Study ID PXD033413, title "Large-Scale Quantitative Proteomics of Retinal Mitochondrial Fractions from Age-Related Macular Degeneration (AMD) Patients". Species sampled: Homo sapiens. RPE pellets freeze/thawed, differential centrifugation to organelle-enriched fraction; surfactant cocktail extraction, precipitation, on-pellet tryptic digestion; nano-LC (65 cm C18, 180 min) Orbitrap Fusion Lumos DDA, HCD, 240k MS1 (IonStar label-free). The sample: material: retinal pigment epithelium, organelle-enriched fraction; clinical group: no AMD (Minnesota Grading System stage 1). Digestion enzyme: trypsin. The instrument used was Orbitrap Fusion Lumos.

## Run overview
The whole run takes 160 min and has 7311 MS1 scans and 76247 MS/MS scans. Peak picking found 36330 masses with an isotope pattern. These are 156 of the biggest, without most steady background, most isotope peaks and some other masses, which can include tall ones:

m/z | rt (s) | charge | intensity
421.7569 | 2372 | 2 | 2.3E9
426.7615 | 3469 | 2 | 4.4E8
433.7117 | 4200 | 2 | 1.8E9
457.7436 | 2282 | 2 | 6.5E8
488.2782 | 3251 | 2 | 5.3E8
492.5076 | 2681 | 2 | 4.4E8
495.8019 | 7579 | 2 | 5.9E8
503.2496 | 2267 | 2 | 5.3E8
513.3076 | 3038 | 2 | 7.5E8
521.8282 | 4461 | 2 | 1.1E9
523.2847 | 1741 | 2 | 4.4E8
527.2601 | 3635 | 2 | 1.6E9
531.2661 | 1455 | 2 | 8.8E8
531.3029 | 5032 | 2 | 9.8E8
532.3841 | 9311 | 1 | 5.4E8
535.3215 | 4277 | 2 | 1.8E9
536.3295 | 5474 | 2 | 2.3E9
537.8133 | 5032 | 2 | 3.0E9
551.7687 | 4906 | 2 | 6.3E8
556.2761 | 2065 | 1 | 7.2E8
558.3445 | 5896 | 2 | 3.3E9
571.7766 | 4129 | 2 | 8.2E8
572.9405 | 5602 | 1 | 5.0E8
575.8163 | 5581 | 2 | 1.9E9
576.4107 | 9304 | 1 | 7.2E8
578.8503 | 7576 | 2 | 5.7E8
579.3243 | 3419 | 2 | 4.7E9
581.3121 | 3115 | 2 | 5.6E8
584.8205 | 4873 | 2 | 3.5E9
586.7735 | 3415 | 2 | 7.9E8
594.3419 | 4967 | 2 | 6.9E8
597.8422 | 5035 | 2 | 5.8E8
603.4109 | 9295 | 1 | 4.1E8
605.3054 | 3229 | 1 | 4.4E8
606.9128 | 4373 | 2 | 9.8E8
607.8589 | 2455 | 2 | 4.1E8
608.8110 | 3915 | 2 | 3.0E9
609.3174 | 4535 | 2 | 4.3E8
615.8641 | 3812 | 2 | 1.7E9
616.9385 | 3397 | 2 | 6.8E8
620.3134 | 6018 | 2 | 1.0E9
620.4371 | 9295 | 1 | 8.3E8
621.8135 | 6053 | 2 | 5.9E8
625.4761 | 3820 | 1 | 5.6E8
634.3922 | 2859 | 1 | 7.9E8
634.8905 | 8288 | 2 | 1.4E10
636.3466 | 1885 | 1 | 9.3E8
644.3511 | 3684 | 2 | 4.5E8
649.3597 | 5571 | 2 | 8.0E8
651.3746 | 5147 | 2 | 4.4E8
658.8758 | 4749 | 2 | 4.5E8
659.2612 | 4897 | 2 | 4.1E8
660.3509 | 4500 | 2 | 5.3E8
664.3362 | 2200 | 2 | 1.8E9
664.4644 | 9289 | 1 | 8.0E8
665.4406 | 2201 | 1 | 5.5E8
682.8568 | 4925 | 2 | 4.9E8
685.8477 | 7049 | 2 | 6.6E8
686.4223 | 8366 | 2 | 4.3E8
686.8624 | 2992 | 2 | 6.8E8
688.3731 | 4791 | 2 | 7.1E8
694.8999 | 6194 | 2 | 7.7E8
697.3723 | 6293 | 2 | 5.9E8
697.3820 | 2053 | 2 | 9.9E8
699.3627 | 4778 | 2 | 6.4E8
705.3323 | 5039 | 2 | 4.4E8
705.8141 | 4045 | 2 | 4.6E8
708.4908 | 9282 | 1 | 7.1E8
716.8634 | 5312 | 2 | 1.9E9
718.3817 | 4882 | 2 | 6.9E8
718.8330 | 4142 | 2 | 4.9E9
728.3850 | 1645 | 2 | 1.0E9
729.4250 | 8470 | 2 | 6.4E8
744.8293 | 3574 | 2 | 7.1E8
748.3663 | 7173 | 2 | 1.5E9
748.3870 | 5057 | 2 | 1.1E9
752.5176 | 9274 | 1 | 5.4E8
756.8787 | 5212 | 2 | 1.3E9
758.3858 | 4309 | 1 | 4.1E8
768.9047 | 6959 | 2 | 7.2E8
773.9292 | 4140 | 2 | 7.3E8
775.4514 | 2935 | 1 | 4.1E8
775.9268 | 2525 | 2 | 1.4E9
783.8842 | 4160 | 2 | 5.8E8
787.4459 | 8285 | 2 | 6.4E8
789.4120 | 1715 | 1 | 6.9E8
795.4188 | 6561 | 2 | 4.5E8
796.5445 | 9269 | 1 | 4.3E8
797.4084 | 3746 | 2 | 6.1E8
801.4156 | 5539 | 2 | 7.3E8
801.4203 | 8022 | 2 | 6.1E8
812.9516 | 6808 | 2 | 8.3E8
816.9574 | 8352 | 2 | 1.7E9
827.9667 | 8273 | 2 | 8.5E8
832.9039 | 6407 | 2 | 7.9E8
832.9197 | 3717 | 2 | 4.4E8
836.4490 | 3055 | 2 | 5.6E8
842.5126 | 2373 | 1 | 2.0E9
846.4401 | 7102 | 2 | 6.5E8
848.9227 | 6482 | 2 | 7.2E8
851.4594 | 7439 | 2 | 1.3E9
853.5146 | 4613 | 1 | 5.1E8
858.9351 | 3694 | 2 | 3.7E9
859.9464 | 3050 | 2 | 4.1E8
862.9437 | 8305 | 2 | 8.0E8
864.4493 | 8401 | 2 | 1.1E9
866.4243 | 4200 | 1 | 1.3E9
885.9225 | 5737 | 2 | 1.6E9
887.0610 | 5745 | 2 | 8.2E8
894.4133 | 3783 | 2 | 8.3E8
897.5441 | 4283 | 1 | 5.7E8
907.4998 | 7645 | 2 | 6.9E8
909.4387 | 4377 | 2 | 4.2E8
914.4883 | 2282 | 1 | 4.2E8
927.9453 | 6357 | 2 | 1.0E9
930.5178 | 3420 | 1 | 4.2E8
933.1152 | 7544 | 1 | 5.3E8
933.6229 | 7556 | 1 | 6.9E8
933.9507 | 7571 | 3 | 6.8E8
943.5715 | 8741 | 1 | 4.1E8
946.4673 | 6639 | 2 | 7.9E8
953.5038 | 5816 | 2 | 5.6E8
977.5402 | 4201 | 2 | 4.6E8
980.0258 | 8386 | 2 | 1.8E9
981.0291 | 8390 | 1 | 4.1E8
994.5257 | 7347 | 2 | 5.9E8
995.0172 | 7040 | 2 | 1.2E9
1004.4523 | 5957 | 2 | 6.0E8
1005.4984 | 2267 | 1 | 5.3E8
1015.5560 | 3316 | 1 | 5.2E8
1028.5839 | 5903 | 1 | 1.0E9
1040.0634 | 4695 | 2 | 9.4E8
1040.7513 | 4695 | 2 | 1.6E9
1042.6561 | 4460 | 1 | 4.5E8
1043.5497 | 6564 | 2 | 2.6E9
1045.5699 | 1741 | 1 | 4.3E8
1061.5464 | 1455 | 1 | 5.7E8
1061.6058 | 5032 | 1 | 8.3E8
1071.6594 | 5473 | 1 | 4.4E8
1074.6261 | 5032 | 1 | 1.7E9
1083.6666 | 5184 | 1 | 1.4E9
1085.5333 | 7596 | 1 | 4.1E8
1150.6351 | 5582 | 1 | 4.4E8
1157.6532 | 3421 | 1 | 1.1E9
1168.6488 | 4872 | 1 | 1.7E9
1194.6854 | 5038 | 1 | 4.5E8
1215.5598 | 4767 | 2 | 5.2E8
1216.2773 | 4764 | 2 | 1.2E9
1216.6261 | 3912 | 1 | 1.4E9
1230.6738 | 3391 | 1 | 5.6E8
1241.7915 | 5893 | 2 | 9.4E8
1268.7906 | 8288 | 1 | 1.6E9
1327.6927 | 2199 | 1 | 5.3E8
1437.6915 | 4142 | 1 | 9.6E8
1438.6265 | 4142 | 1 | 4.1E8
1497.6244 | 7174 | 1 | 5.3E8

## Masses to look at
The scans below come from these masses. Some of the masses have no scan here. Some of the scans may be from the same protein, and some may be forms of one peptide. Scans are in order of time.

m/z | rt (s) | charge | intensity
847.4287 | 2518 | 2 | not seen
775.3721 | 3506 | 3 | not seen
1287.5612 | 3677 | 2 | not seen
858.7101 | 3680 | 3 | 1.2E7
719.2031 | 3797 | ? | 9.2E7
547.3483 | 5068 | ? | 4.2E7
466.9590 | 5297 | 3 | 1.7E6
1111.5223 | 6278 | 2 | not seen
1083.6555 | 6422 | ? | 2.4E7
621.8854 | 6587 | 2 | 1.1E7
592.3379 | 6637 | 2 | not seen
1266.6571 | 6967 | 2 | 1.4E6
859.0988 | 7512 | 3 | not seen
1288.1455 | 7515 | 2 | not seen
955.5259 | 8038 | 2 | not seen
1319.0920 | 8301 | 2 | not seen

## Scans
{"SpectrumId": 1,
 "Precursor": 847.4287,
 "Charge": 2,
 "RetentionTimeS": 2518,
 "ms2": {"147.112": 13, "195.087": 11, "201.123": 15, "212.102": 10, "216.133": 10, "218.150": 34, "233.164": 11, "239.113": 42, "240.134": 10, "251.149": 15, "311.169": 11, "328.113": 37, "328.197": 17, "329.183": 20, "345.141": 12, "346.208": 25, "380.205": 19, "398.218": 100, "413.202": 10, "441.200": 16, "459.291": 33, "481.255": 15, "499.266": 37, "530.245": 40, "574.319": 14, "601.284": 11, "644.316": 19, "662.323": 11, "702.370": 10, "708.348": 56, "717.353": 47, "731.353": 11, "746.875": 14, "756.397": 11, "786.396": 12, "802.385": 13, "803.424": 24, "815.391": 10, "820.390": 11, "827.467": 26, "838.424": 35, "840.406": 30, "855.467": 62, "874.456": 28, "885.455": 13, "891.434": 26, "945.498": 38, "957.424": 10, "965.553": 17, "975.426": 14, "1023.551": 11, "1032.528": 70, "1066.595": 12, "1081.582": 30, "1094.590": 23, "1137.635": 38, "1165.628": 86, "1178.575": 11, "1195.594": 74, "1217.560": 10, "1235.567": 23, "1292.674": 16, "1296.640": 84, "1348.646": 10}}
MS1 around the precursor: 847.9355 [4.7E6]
Suggested sequence: FLHTYSAATQDLQAK (confidence 0.99)
Protein: GPI ethanolamine phosphate transferase 3, catalytic subunit (PIGO, Q8TEQ8)
Fragment assignments:
- y(1), 147.11
- y(2), 218.15
- y(3), 346.21
- y(4), 459.29
- y(5), 574.32
- y(6), 702.37
- y(7), 803.42
- y(8), 874.46
- y(9), 945.50
- y(10), 1032.53
- y(11), 1195.59
- y(12), 1296.64
- y(13)²⁺, 717.35
- b(3), 398.22
- b(4), 499.27
- b(5), 662.32
- b(7), 820.39
- b(8), 891.43
- b(11), 1235.57
- b(12), 1348.65
- y(2)-NH3, 201.12
- y(3)-H2O, 328.20
- y(3)-NH3, 329.18
- y(7)-NH3, 786.40
- y(11)-NH3, 1178.58
- y(13)-H2O²⁺, 708.35
- b(3)-H2O, 380.21
- b(4)-H2O, 481.26
- b(5)-H2O, 644.32
- b(6)-H2O, 731.35
- b(7)-H2O, 802.39
- b(11)-H2O, 1217.56
- a(2), 233.16
- precursor-H2O²⁺, 838.42
- internal HT, 239.11
- internal LH, 251.15
- internal TQD, 345.14

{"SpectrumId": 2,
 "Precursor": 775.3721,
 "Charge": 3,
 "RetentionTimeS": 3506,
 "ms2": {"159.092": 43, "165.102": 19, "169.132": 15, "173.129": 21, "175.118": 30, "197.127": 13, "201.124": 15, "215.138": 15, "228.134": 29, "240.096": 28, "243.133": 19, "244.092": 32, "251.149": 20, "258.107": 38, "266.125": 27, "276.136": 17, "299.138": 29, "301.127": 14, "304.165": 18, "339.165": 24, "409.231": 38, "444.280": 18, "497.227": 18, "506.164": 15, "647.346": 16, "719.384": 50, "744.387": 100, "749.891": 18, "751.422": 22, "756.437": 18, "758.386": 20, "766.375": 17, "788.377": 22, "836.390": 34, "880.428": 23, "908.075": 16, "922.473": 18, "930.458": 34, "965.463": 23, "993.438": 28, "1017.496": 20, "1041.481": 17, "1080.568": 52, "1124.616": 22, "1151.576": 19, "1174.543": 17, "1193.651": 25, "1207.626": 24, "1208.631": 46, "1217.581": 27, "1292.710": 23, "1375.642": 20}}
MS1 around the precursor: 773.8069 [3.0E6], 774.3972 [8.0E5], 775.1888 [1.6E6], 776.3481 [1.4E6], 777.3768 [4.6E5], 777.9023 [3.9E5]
Suggested sequence: HQVC(+57.02)PELELEASWPTHPHR isolated at M+1 (confidence 0.99)
Protein: Zinc finger ZZ-type and EF-hand domain-containing protein 1 (ZZEF1, O43149)
Fragment assignments:
- y(1), 175.12
- y(3), 409.23
- y(5), 647.35
- y(6), 744.39
- y(7), 930.46
- y(8), 1017.50
- y(10), 1217.58
- b(2), 266.13
- b(8), 993.44
- b(8)²⁺, 497.23
- b(12)-H2O, 1375.64
- imm. W, 159.09

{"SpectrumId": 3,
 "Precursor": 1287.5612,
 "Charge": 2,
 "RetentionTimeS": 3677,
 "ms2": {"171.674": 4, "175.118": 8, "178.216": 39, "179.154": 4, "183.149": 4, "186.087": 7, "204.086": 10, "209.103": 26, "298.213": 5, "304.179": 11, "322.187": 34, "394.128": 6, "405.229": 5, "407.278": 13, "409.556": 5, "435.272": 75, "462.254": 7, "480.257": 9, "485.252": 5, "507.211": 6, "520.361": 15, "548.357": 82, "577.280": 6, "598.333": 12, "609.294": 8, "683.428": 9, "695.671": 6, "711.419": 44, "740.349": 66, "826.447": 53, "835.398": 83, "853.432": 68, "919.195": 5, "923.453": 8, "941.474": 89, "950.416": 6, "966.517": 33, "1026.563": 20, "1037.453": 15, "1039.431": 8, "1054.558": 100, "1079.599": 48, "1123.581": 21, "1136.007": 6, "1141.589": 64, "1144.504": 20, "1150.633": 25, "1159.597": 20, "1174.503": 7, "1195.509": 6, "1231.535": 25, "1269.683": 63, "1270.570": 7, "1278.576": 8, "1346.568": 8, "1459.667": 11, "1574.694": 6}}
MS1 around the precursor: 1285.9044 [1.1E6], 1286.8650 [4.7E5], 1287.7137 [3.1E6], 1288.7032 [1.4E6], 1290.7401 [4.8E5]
Suggested sequence: GQTPLTEGSEDLDGHSDPEESFAR (confidence 0.99)
Protein: Reticulophagy regulator 3 (RETREG3, Q86VR2)
Fragment assignments:
- y(1), 175.12
- y(4), 480.26
- y(5), 609.29
- y(7), 835.40
- y(8), 950.42
- y(9), 1037.45
- y(10), 1174.50
- y(11), 1231.54
- y(12), 1346.57
- y(13), 1459.67
- y(14), 1574.69
- y(19)²⁺, 1039.43
- y(21)²⁺, 1144.50
- b(2), 186.09
- y(4)-H2O, 462.25
- y(21)-NH3²⁺, 1136.01
- precursor-H2O²⁺, 1278.58

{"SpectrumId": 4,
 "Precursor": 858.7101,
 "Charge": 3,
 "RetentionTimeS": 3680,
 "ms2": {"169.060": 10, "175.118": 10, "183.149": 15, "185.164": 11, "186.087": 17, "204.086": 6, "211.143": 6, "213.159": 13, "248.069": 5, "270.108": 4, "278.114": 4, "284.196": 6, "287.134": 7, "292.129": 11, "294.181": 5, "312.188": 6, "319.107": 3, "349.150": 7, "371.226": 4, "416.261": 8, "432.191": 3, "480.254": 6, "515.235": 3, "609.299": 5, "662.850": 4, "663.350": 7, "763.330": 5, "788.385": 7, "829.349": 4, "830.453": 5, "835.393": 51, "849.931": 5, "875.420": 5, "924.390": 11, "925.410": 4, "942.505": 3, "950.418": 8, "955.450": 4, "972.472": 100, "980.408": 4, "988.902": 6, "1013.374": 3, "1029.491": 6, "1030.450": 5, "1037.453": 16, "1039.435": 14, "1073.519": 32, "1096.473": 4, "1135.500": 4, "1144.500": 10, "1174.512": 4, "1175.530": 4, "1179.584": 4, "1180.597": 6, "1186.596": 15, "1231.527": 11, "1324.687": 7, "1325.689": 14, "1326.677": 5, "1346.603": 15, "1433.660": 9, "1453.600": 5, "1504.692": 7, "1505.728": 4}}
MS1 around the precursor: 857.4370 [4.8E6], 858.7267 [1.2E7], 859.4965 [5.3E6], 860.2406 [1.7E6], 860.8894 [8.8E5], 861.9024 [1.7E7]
Same neutral mass as scan 3, in a different charge state and at about the same time. Shared peaks include scan 3's y(5), y(7), y(8), y(9), y(10), y(11), y(19)²⁺ and y(21)²⁺.
Suggested sequence: GQTPLTEGSEDLDGHSDPEESFAR (confidence 0.99)
Protein: Reticulophagy regulator 3 (RETREG3, Q86VR2)
Fragment assignments:
- y(1), 175.12
- y(4), 480.25
- y(5), 609.30
- y(7), 835.39
- y(8), 950.42
- y(9), 1037.45
- y(10), 1174.51
- y(11), 1231.53
- y(17)²⁺, 924.39
- y(18)²⁺, 988.90
- y(19)²⁺, 1039.44
- y(21)²⁺, 1144.50
- y(21)³⁺, 763.33
- b(2), 186.09
- b(3), 287.13
- y(21)-H2O²⁺, 1135.50
- b(2)-NH3, 169.06
- b(3)-NH3, 270.11
- internal TPL-H2O, 294.18
- internal TPL, 312.19

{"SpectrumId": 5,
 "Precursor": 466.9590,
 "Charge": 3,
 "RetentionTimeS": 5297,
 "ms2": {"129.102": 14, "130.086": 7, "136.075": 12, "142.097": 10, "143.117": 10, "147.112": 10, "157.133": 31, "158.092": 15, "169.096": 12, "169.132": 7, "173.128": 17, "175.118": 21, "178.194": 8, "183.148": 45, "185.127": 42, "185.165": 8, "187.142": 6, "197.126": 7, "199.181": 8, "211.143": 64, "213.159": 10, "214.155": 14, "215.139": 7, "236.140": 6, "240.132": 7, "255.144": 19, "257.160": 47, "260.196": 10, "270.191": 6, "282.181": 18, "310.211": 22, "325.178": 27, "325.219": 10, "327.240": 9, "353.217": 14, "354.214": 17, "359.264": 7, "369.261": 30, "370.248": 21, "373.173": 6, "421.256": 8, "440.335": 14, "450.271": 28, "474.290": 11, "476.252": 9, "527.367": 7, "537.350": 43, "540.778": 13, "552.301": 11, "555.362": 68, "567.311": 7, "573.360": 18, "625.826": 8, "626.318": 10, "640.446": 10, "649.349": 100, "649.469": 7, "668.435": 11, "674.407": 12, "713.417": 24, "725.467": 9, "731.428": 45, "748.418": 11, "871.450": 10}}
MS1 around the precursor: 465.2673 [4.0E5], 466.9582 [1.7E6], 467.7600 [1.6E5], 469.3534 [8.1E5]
Suggested sequence: RLVVSLGTVDVLK (confidence 0.99)
Protein: Cytochrome P450 20A1 (CYP20A1, Q6UW02)
Fragment assignments:
- y(1), 147.11
- y(2), 260.20
- y(3), 359.26
- y(4), 474.29
- y(5), 573.36
- y(6), 674.41
- y(7), 731.43
- b(2), 270.19
- b(3), 369.26
- b(5), 555.36
- b(7), 725.47
- y(1)-H2O, 129.10
- y(1)-NH3, 130.09
- y(7)-H2O, 713.42
- b(5)-H2O, 537.35
- a(5), 527.37
- internal GTVD, 373.17

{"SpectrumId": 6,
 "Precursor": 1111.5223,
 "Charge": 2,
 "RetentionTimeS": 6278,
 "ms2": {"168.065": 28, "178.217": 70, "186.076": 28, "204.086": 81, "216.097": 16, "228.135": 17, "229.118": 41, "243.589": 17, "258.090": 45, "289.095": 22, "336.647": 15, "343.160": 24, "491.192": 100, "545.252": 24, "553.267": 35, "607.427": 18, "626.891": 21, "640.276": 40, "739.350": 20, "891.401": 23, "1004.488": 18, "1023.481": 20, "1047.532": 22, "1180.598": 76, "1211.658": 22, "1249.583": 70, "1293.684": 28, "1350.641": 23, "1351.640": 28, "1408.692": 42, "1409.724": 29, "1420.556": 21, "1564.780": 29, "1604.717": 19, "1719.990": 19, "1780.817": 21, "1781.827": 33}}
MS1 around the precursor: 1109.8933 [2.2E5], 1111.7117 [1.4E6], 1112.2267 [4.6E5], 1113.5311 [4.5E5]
Suggested sequence: VEVNPFGETPEGQVVC(+57.02)FDAK (confidence 0.90)
Protein: Succinate--CoA ligase [GDP-forming] subunit beta, mitochondrial (SUCLG2, Q96I99)
Fragment assignments:
- y(5), 640.28
- y(6), 739.35
- y(9), 1023.48
- y(11), 1249.58
- y(12), 1350.64
- y(16), 1780.82
- b(2), 229.12
- b(15)-H2O, 1564.78
- internal EVN, 343.16
- y(12) iso1, 1351.64
- y(16) iso1, 1781.83

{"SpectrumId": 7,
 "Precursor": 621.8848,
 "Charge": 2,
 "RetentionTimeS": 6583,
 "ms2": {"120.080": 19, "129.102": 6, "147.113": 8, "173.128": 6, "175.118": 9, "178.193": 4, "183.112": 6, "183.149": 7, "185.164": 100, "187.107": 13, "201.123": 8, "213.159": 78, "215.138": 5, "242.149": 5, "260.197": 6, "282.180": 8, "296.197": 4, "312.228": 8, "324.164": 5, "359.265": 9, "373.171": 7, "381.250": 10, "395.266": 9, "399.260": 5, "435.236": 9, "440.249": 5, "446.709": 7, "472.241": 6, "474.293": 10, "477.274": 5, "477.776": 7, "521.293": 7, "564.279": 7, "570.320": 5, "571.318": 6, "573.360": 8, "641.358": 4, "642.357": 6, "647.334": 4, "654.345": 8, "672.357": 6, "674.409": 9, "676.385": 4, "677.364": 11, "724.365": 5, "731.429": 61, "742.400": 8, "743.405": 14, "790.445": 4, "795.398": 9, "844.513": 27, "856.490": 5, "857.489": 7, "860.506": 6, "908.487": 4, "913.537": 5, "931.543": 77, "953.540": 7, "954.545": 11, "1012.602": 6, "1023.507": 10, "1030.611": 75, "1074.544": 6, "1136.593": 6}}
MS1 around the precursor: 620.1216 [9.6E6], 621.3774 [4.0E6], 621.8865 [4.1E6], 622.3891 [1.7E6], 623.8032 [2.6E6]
Relative to scan 5, this peptide measures about 156.10 Da lighter. The peaks in common include scan 5's y(1), y(2), y(3), y(4), y(5), y(6) and y(7). Shifted by that mass: scan 5's b(3) to 213.16 (b(2) here), b(5) to 399.26 (b(4) here).
Suggested sequence: LVVSLGTVDVLK (confidence 0.99)
Protein: Cytochrome P450 20A1 (CYP20A1, Q6UW02)
Fragment assignments:
- y(1), 147.11
- y(2), 260.20
- y(3), 359.27
- y(4), 474.29
- y(5), 573.36
- y(6), 674.41
- y(7), 731.43
- y(8), 844.51
- y(9), 931.54
- y(10), 1030.61
- b(2), 213.16
- b(3), 312.23
- b(4), 399.26
- y(1)-H2O, 129.10
- y(9)-H2O, 913.54
- y(10)-H2O, 1012.60
- b(4)-H2O, 381.25
- a(2), 185.16
- internal SL-CO, 173.13
- internal SL-H2O, 183.11
- internal VS, 187.11
- internal SL, 201.12
- internal GTVD, 373.17
Further peaks fit a co-eluting peptide: KENIIAFEEIIEPYR, charge 3, m/z 622.00; its peaks: y(1) 175.12, y(3) 435.24, y(4) 564.28, y(5) 677.36, y(6) 790.45, b(9) 1074.54

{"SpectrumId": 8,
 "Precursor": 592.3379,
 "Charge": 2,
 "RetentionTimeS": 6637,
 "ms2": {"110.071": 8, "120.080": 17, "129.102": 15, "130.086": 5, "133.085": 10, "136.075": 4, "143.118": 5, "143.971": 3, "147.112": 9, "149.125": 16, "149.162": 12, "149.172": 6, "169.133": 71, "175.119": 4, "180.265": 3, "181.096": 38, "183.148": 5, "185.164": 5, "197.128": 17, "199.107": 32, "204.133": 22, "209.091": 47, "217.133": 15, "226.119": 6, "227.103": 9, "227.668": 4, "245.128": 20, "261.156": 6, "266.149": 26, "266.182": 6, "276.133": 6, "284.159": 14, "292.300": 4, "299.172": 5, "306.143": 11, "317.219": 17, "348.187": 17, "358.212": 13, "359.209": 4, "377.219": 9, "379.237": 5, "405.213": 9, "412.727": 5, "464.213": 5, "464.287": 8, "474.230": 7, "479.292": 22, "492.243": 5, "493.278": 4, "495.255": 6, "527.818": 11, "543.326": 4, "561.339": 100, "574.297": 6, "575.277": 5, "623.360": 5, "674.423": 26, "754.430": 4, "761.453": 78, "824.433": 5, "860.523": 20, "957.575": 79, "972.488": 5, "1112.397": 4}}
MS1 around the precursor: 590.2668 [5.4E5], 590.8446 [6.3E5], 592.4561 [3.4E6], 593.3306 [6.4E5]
Suggested sequence: EPPVSLPFLGK (confidence 0.99)
Protein: GPI ethanolamine phosphate transferase 3, catalytic subunit (PIGO, Q8TEQ8)
Fragment assignments:
- y(1), 147.11
- y(2), 204.13
- y(3), 317.22
- y(4), 464.29
- y(5), 561.34
- y(6), 674.42
- y(7), 761.45
- y(8), 860.52
- y(9), 957.58
- y(9)²⁺, 479.29
- y(10)²⁺, 527.82
- b(2), 227.10
- y(1)-H2O, 129.10
- y(1)-NH3, 130.09
- b(2)-H2O, 209.09
- b(3)-H2O, 306.14
- b(4)-H2O, 405.21
- b(5)-H2O, 492.24
- a(2), 199.11
- internal PV-CO, 169.13
- internal PV, 197.13
- internal PF-CO, 217.13
- internal PF, 245.13
- internal PVS-H2O, 266.15
- internal PVS, 284.16
- internal LPF, 358.21
- imm. F, 120.08

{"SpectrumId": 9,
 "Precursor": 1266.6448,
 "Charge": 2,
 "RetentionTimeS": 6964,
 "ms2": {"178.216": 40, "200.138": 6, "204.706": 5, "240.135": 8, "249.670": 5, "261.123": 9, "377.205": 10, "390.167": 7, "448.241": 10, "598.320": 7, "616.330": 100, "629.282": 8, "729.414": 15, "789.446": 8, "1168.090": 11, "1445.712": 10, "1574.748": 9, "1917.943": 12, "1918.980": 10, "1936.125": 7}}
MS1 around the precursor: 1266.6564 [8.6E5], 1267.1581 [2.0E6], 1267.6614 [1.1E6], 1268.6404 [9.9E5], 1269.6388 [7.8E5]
Suggested sequence: AKPYEGSILEVDC(+57.02)DILIPAATEK (confidence 0.60)
Protein: Glutamate dehydrogenase 2, mitochondrial (GLUD2, P49448), if the peptide is right
Fragment assignments:
- y(3), 377.21
- y(4), 448.24
- y(6), 616.33
- y(7), 729.41
- b(2), 200.14
- y(6)-H2O, 598.32
- internal PAA, 240.14
- internal PY, 261.12
- internal PYE, 390.17

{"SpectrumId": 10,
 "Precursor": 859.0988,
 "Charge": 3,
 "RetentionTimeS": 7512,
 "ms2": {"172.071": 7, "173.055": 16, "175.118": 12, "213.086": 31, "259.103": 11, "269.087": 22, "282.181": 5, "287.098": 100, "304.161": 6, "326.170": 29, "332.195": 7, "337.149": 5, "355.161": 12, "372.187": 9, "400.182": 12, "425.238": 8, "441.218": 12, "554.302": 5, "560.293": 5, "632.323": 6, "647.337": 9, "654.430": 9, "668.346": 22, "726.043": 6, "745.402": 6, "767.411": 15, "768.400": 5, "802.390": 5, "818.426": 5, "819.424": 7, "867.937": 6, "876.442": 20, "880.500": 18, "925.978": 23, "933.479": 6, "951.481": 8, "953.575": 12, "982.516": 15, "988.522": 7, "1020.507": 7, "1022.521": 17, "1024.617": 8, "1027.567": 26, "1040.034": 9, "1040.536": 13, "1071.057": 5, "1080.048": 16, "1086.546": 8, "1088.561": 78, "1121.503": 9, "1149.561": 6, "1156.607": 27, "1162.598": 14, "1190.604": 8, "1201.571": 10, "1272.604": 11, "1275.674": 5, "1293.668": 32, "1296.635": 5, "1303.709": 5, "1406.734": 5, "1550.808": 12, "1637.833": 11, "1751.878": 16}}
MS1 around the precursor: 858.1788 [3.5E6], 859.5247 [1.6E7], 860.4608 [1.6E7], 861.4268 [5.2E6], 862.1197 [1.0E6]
Suggested sequence: DGNLPDIVNSGSLHEFLVNLHER (confidence 0.99)
Protein: Cytochrome P450 20A1 (CYP20A1, Q6UW02)
Fragment assignments:
- y(1), 175.12
- y(2), 304.16
- y(3), 441.22
- y(4), 554.30
- y(5), 668.35
- y(6), 767.41
- y(7), 880.50
- y(8), 1027.57
- y(9), 1156.61
- y(10), 1293.67
- y(10)²⁺, 647.34
- y(11), 1406.73
- y(13), 1550.81
- y(14), 1637.83
- y(14)²⁺, 819.42
- y(15), 1751.88
- y(15)²⁺, 876.44
- y(16)²⁺, 925.98
- y(17)²⁺, 982.52
- y(18)²⁺, 1040.03
- y(19)²⁺, 1088.56
- b(2), 173.06
- b(3), 287.10
- b(4), 400.18
- y(15)-NH3²⁺, 867.94
- y(19)-NH3²⁺, 1080.05
- b(3)-H2O, 269.09
- a(3), 259.10
- a(4), 372.19
- internal GN, 172.07
- internal PD, 213.09
- internal LPD, 326.17
- internal PDIV, 425.24
- y(18)²⁺ iso1, 1040.54

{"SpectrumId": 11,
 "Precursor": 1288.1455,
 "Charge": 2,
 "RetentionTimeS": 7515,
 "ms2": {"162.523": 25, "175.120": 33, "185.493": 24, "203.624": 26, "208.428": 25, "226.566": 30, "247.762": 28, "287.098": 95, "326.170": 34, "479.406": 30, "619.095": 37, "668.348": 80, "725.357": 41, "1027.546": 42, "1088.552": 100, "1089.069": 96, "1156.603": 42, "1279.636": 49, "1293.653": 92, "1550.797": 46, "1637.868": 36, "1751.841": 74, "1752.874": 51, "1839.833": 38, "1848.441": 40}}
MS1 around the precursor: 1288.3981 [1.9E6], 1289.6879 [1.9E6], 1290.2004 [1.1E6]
The same neutral mass as scan 10, at another charge and at about the same time. The peaks in common include scan 10's b(3), y(1), y(5), y(9), y(10), y(13), y(14) and y(19)²⁺.
Suggested sequence: DGNLPDIVNSGSLHEFLVNLHER (confidence 0.90)
Protein: Cytochrome P450 20A1 (CYP20A1, Q6UW02)
Fragment assignments:
- y(1), 175.12
- y(5), 668.35
- y(9), 1156.60
- y(10), 1293.65
- y(13), 1550.80
- y(14), 1637.87
- y(19)²⁺, 1088.55
- b(3), 287.10
- b(7), 725.36
- precursor-NH3²⁺, 1279.64
- internal LPD, 326.17

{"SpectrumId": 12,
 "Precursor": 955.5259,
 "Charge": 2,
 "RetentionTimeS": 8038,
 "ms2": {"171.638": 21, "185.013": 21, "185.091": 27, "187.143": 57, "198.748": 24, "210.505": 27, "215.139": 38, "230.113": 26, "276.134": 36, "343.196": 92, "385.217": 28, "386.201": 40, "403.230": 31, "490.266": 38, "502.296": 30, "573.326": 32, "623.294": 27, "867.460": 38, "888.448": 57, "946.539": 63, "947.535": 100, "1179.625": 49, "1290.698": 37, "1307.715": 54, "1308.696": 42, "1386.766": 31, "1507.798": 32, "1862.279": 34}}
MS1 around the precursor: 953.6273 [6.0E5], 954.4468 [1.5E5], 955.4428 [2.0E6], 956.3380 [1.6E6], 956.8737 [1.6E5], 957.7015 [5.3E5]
Suggested sequence: TLQFIQQLAHDLVQQK (confidence 0.99)
Protein: Zinc finger ZZ-type and EF-hand domain-containing protein 1 (ZZEF1, O43149)
Fragment assignments:
- y(3), 403.23
- y(4), 502.30
- y(7), 867.46
- y(10), 1179.63
- y(11), 1307.72
- b(2), 215.14
- b(3), 343.20
- b(4), 490.27
- b(13), 1507.80
- y(3)-H2O, 385.22
- y(3)-NH3, 386.20
- y(11)-NH3, 1290.70
- a(2), 187.14
- precursor-H2O²⁺, 946.54
- internal QF, 276.13

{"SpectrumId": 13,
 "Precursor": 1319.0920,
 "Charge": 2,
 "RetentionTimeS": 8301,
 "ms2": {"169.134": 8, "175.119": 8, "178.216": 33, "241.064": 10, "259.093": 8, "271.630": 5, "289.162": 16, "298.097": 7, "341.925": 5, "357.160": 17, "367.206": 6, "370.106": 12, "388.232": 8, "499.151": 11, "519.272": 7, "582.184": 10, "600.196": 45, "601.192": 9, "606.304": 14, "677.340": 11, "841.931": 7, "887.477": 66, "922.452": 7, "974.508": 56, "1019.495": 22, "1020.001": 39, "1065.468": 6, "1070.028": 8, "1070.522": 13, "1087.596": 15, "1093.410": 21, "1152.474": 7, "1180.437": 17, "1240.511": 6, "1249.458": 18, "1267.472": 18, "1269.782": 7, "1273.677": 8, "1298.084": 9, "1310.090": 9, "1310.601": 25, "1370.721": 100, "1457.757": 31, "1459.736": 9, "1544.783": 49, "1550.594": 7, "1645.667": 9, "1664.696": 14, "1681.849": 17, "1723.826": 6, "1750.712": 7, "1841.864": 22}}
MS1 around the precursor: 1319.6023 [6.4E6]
Suggested sequence: C(+39.99)PEETPVC(+57.02)HSSPWLSPLASMVGGR (confidence 0.75)
Protein: GPI ethanolamine phosphate transferase 3, catalytic subunit (PIGO, Q8TEQ8), if the peptide is right
Fragment assignments:
- y(1), 175.12
- y(3), 289.16
- y(4), 388.23
- y(5), 519.27
- y(6), 606.30
- y(7), 677.34
- y(9), 887.48
- y(10), 974.51
- y(11), 1087.60
- y(12), 1273.68
- y(13), 1370.72
- y(14), 1457.76
- y(15), 1544.78
- y(16), 1681.85
- y(17), 1841.86
- y(19)²⁺, 1019.50
- y(20)²⁺, 1070.03
- b(2), 241.06
- b(3), 370.11
- b(4), 499.15
- b(5), 600.20
- b(9), 1093.41
- b(10), 1180.44
- b(11), 1267.47
- b(13), 1550.59
- b(15), 1750.71
- b(5)-H2O, 582.18
- b(11)-H2O, 1249.46
- b(14)-H2O, 1645.67
- precursor-H2O²⁺, 1310.09
- precursor-NH3²⁺, 1310.60
- internal EE, 259.09
- internal C(+57.02)H, 298.10
- internal PVC(+57.02), 357.16
- y(19)²⁺ iso1, 1020.00
- y(20)²⁺ iso1, 1070.52

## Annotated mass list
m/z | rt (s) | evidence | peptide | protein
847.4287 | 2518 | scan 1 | FLHTYSAATQDLQAK | PIGO
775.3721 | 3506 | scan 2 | HQVC(+57.02)PELELEASWPTHPHR isolated at M+1 | ZZEF1
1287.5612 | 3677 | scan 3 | GQTPLTEGSEDLDGHSDPEESFAR | RETREG3
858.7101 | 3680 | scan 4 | GQTPLTEGSEDLDGHSDPEESFAR | RETREG3
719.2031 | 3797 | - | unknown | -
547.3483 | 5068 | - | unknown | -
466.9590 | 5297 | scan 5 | RLVVSLGTVDVLK | CYP20A1
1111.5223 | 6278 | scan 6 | VEVNPFGETPEGQVVC(+57.02)FDAK | SUCLG2
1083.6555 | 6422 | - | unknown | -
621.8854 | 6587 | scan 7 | LVVSLGTVDVLK | CYP20A1
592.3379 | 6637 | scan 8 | EPPVSLPFLGK | PIGO
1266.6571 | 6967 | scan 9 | AKPYEGSILEVDC(+57.02)DILIPAATEK (uncertain) | GLUD2, if the peptide is right
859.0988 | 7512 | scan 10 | DGNLPDIVNSGSLHEFLVNLHER | CYP20A1
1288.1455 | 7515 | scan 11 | DGNLPDIVNSGSLHEFLVNLHER | CYP20A1
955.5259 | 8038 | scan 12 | TLQFIQQLAHDLVQQK | ZZEF1
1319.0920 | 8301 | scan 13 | C(+39.99)PEETPVC(+57.02)HSSPWLSPLASMVGGR (uncertain) | PIGO, if the peptide is right

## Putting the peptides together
- Scans 1 and 8: 2 peptides of GPI ethanolamine phosphate transferase 3, catalytic subunit (PIGO, Q8TEQ8). These scans cover residues 93-103 and 377-391 of its 1089 residues. Scan 13 may belong here too.
- Scans 2 and 12: 2 peptides of Zinc finger ZZ-type and EF-hand domain-containing protein 1 (ZZEF1, O43149). These scans cover residues 736-751 and 1256-1274 of its 2961 residues.
- Scans 5, 7, 10 and 11: 3 peptides of Cytochrome P450 20A1 (CYP20A1, Q6UW02). These scans cover residues 42-64 and 76-88 of its 462 residues.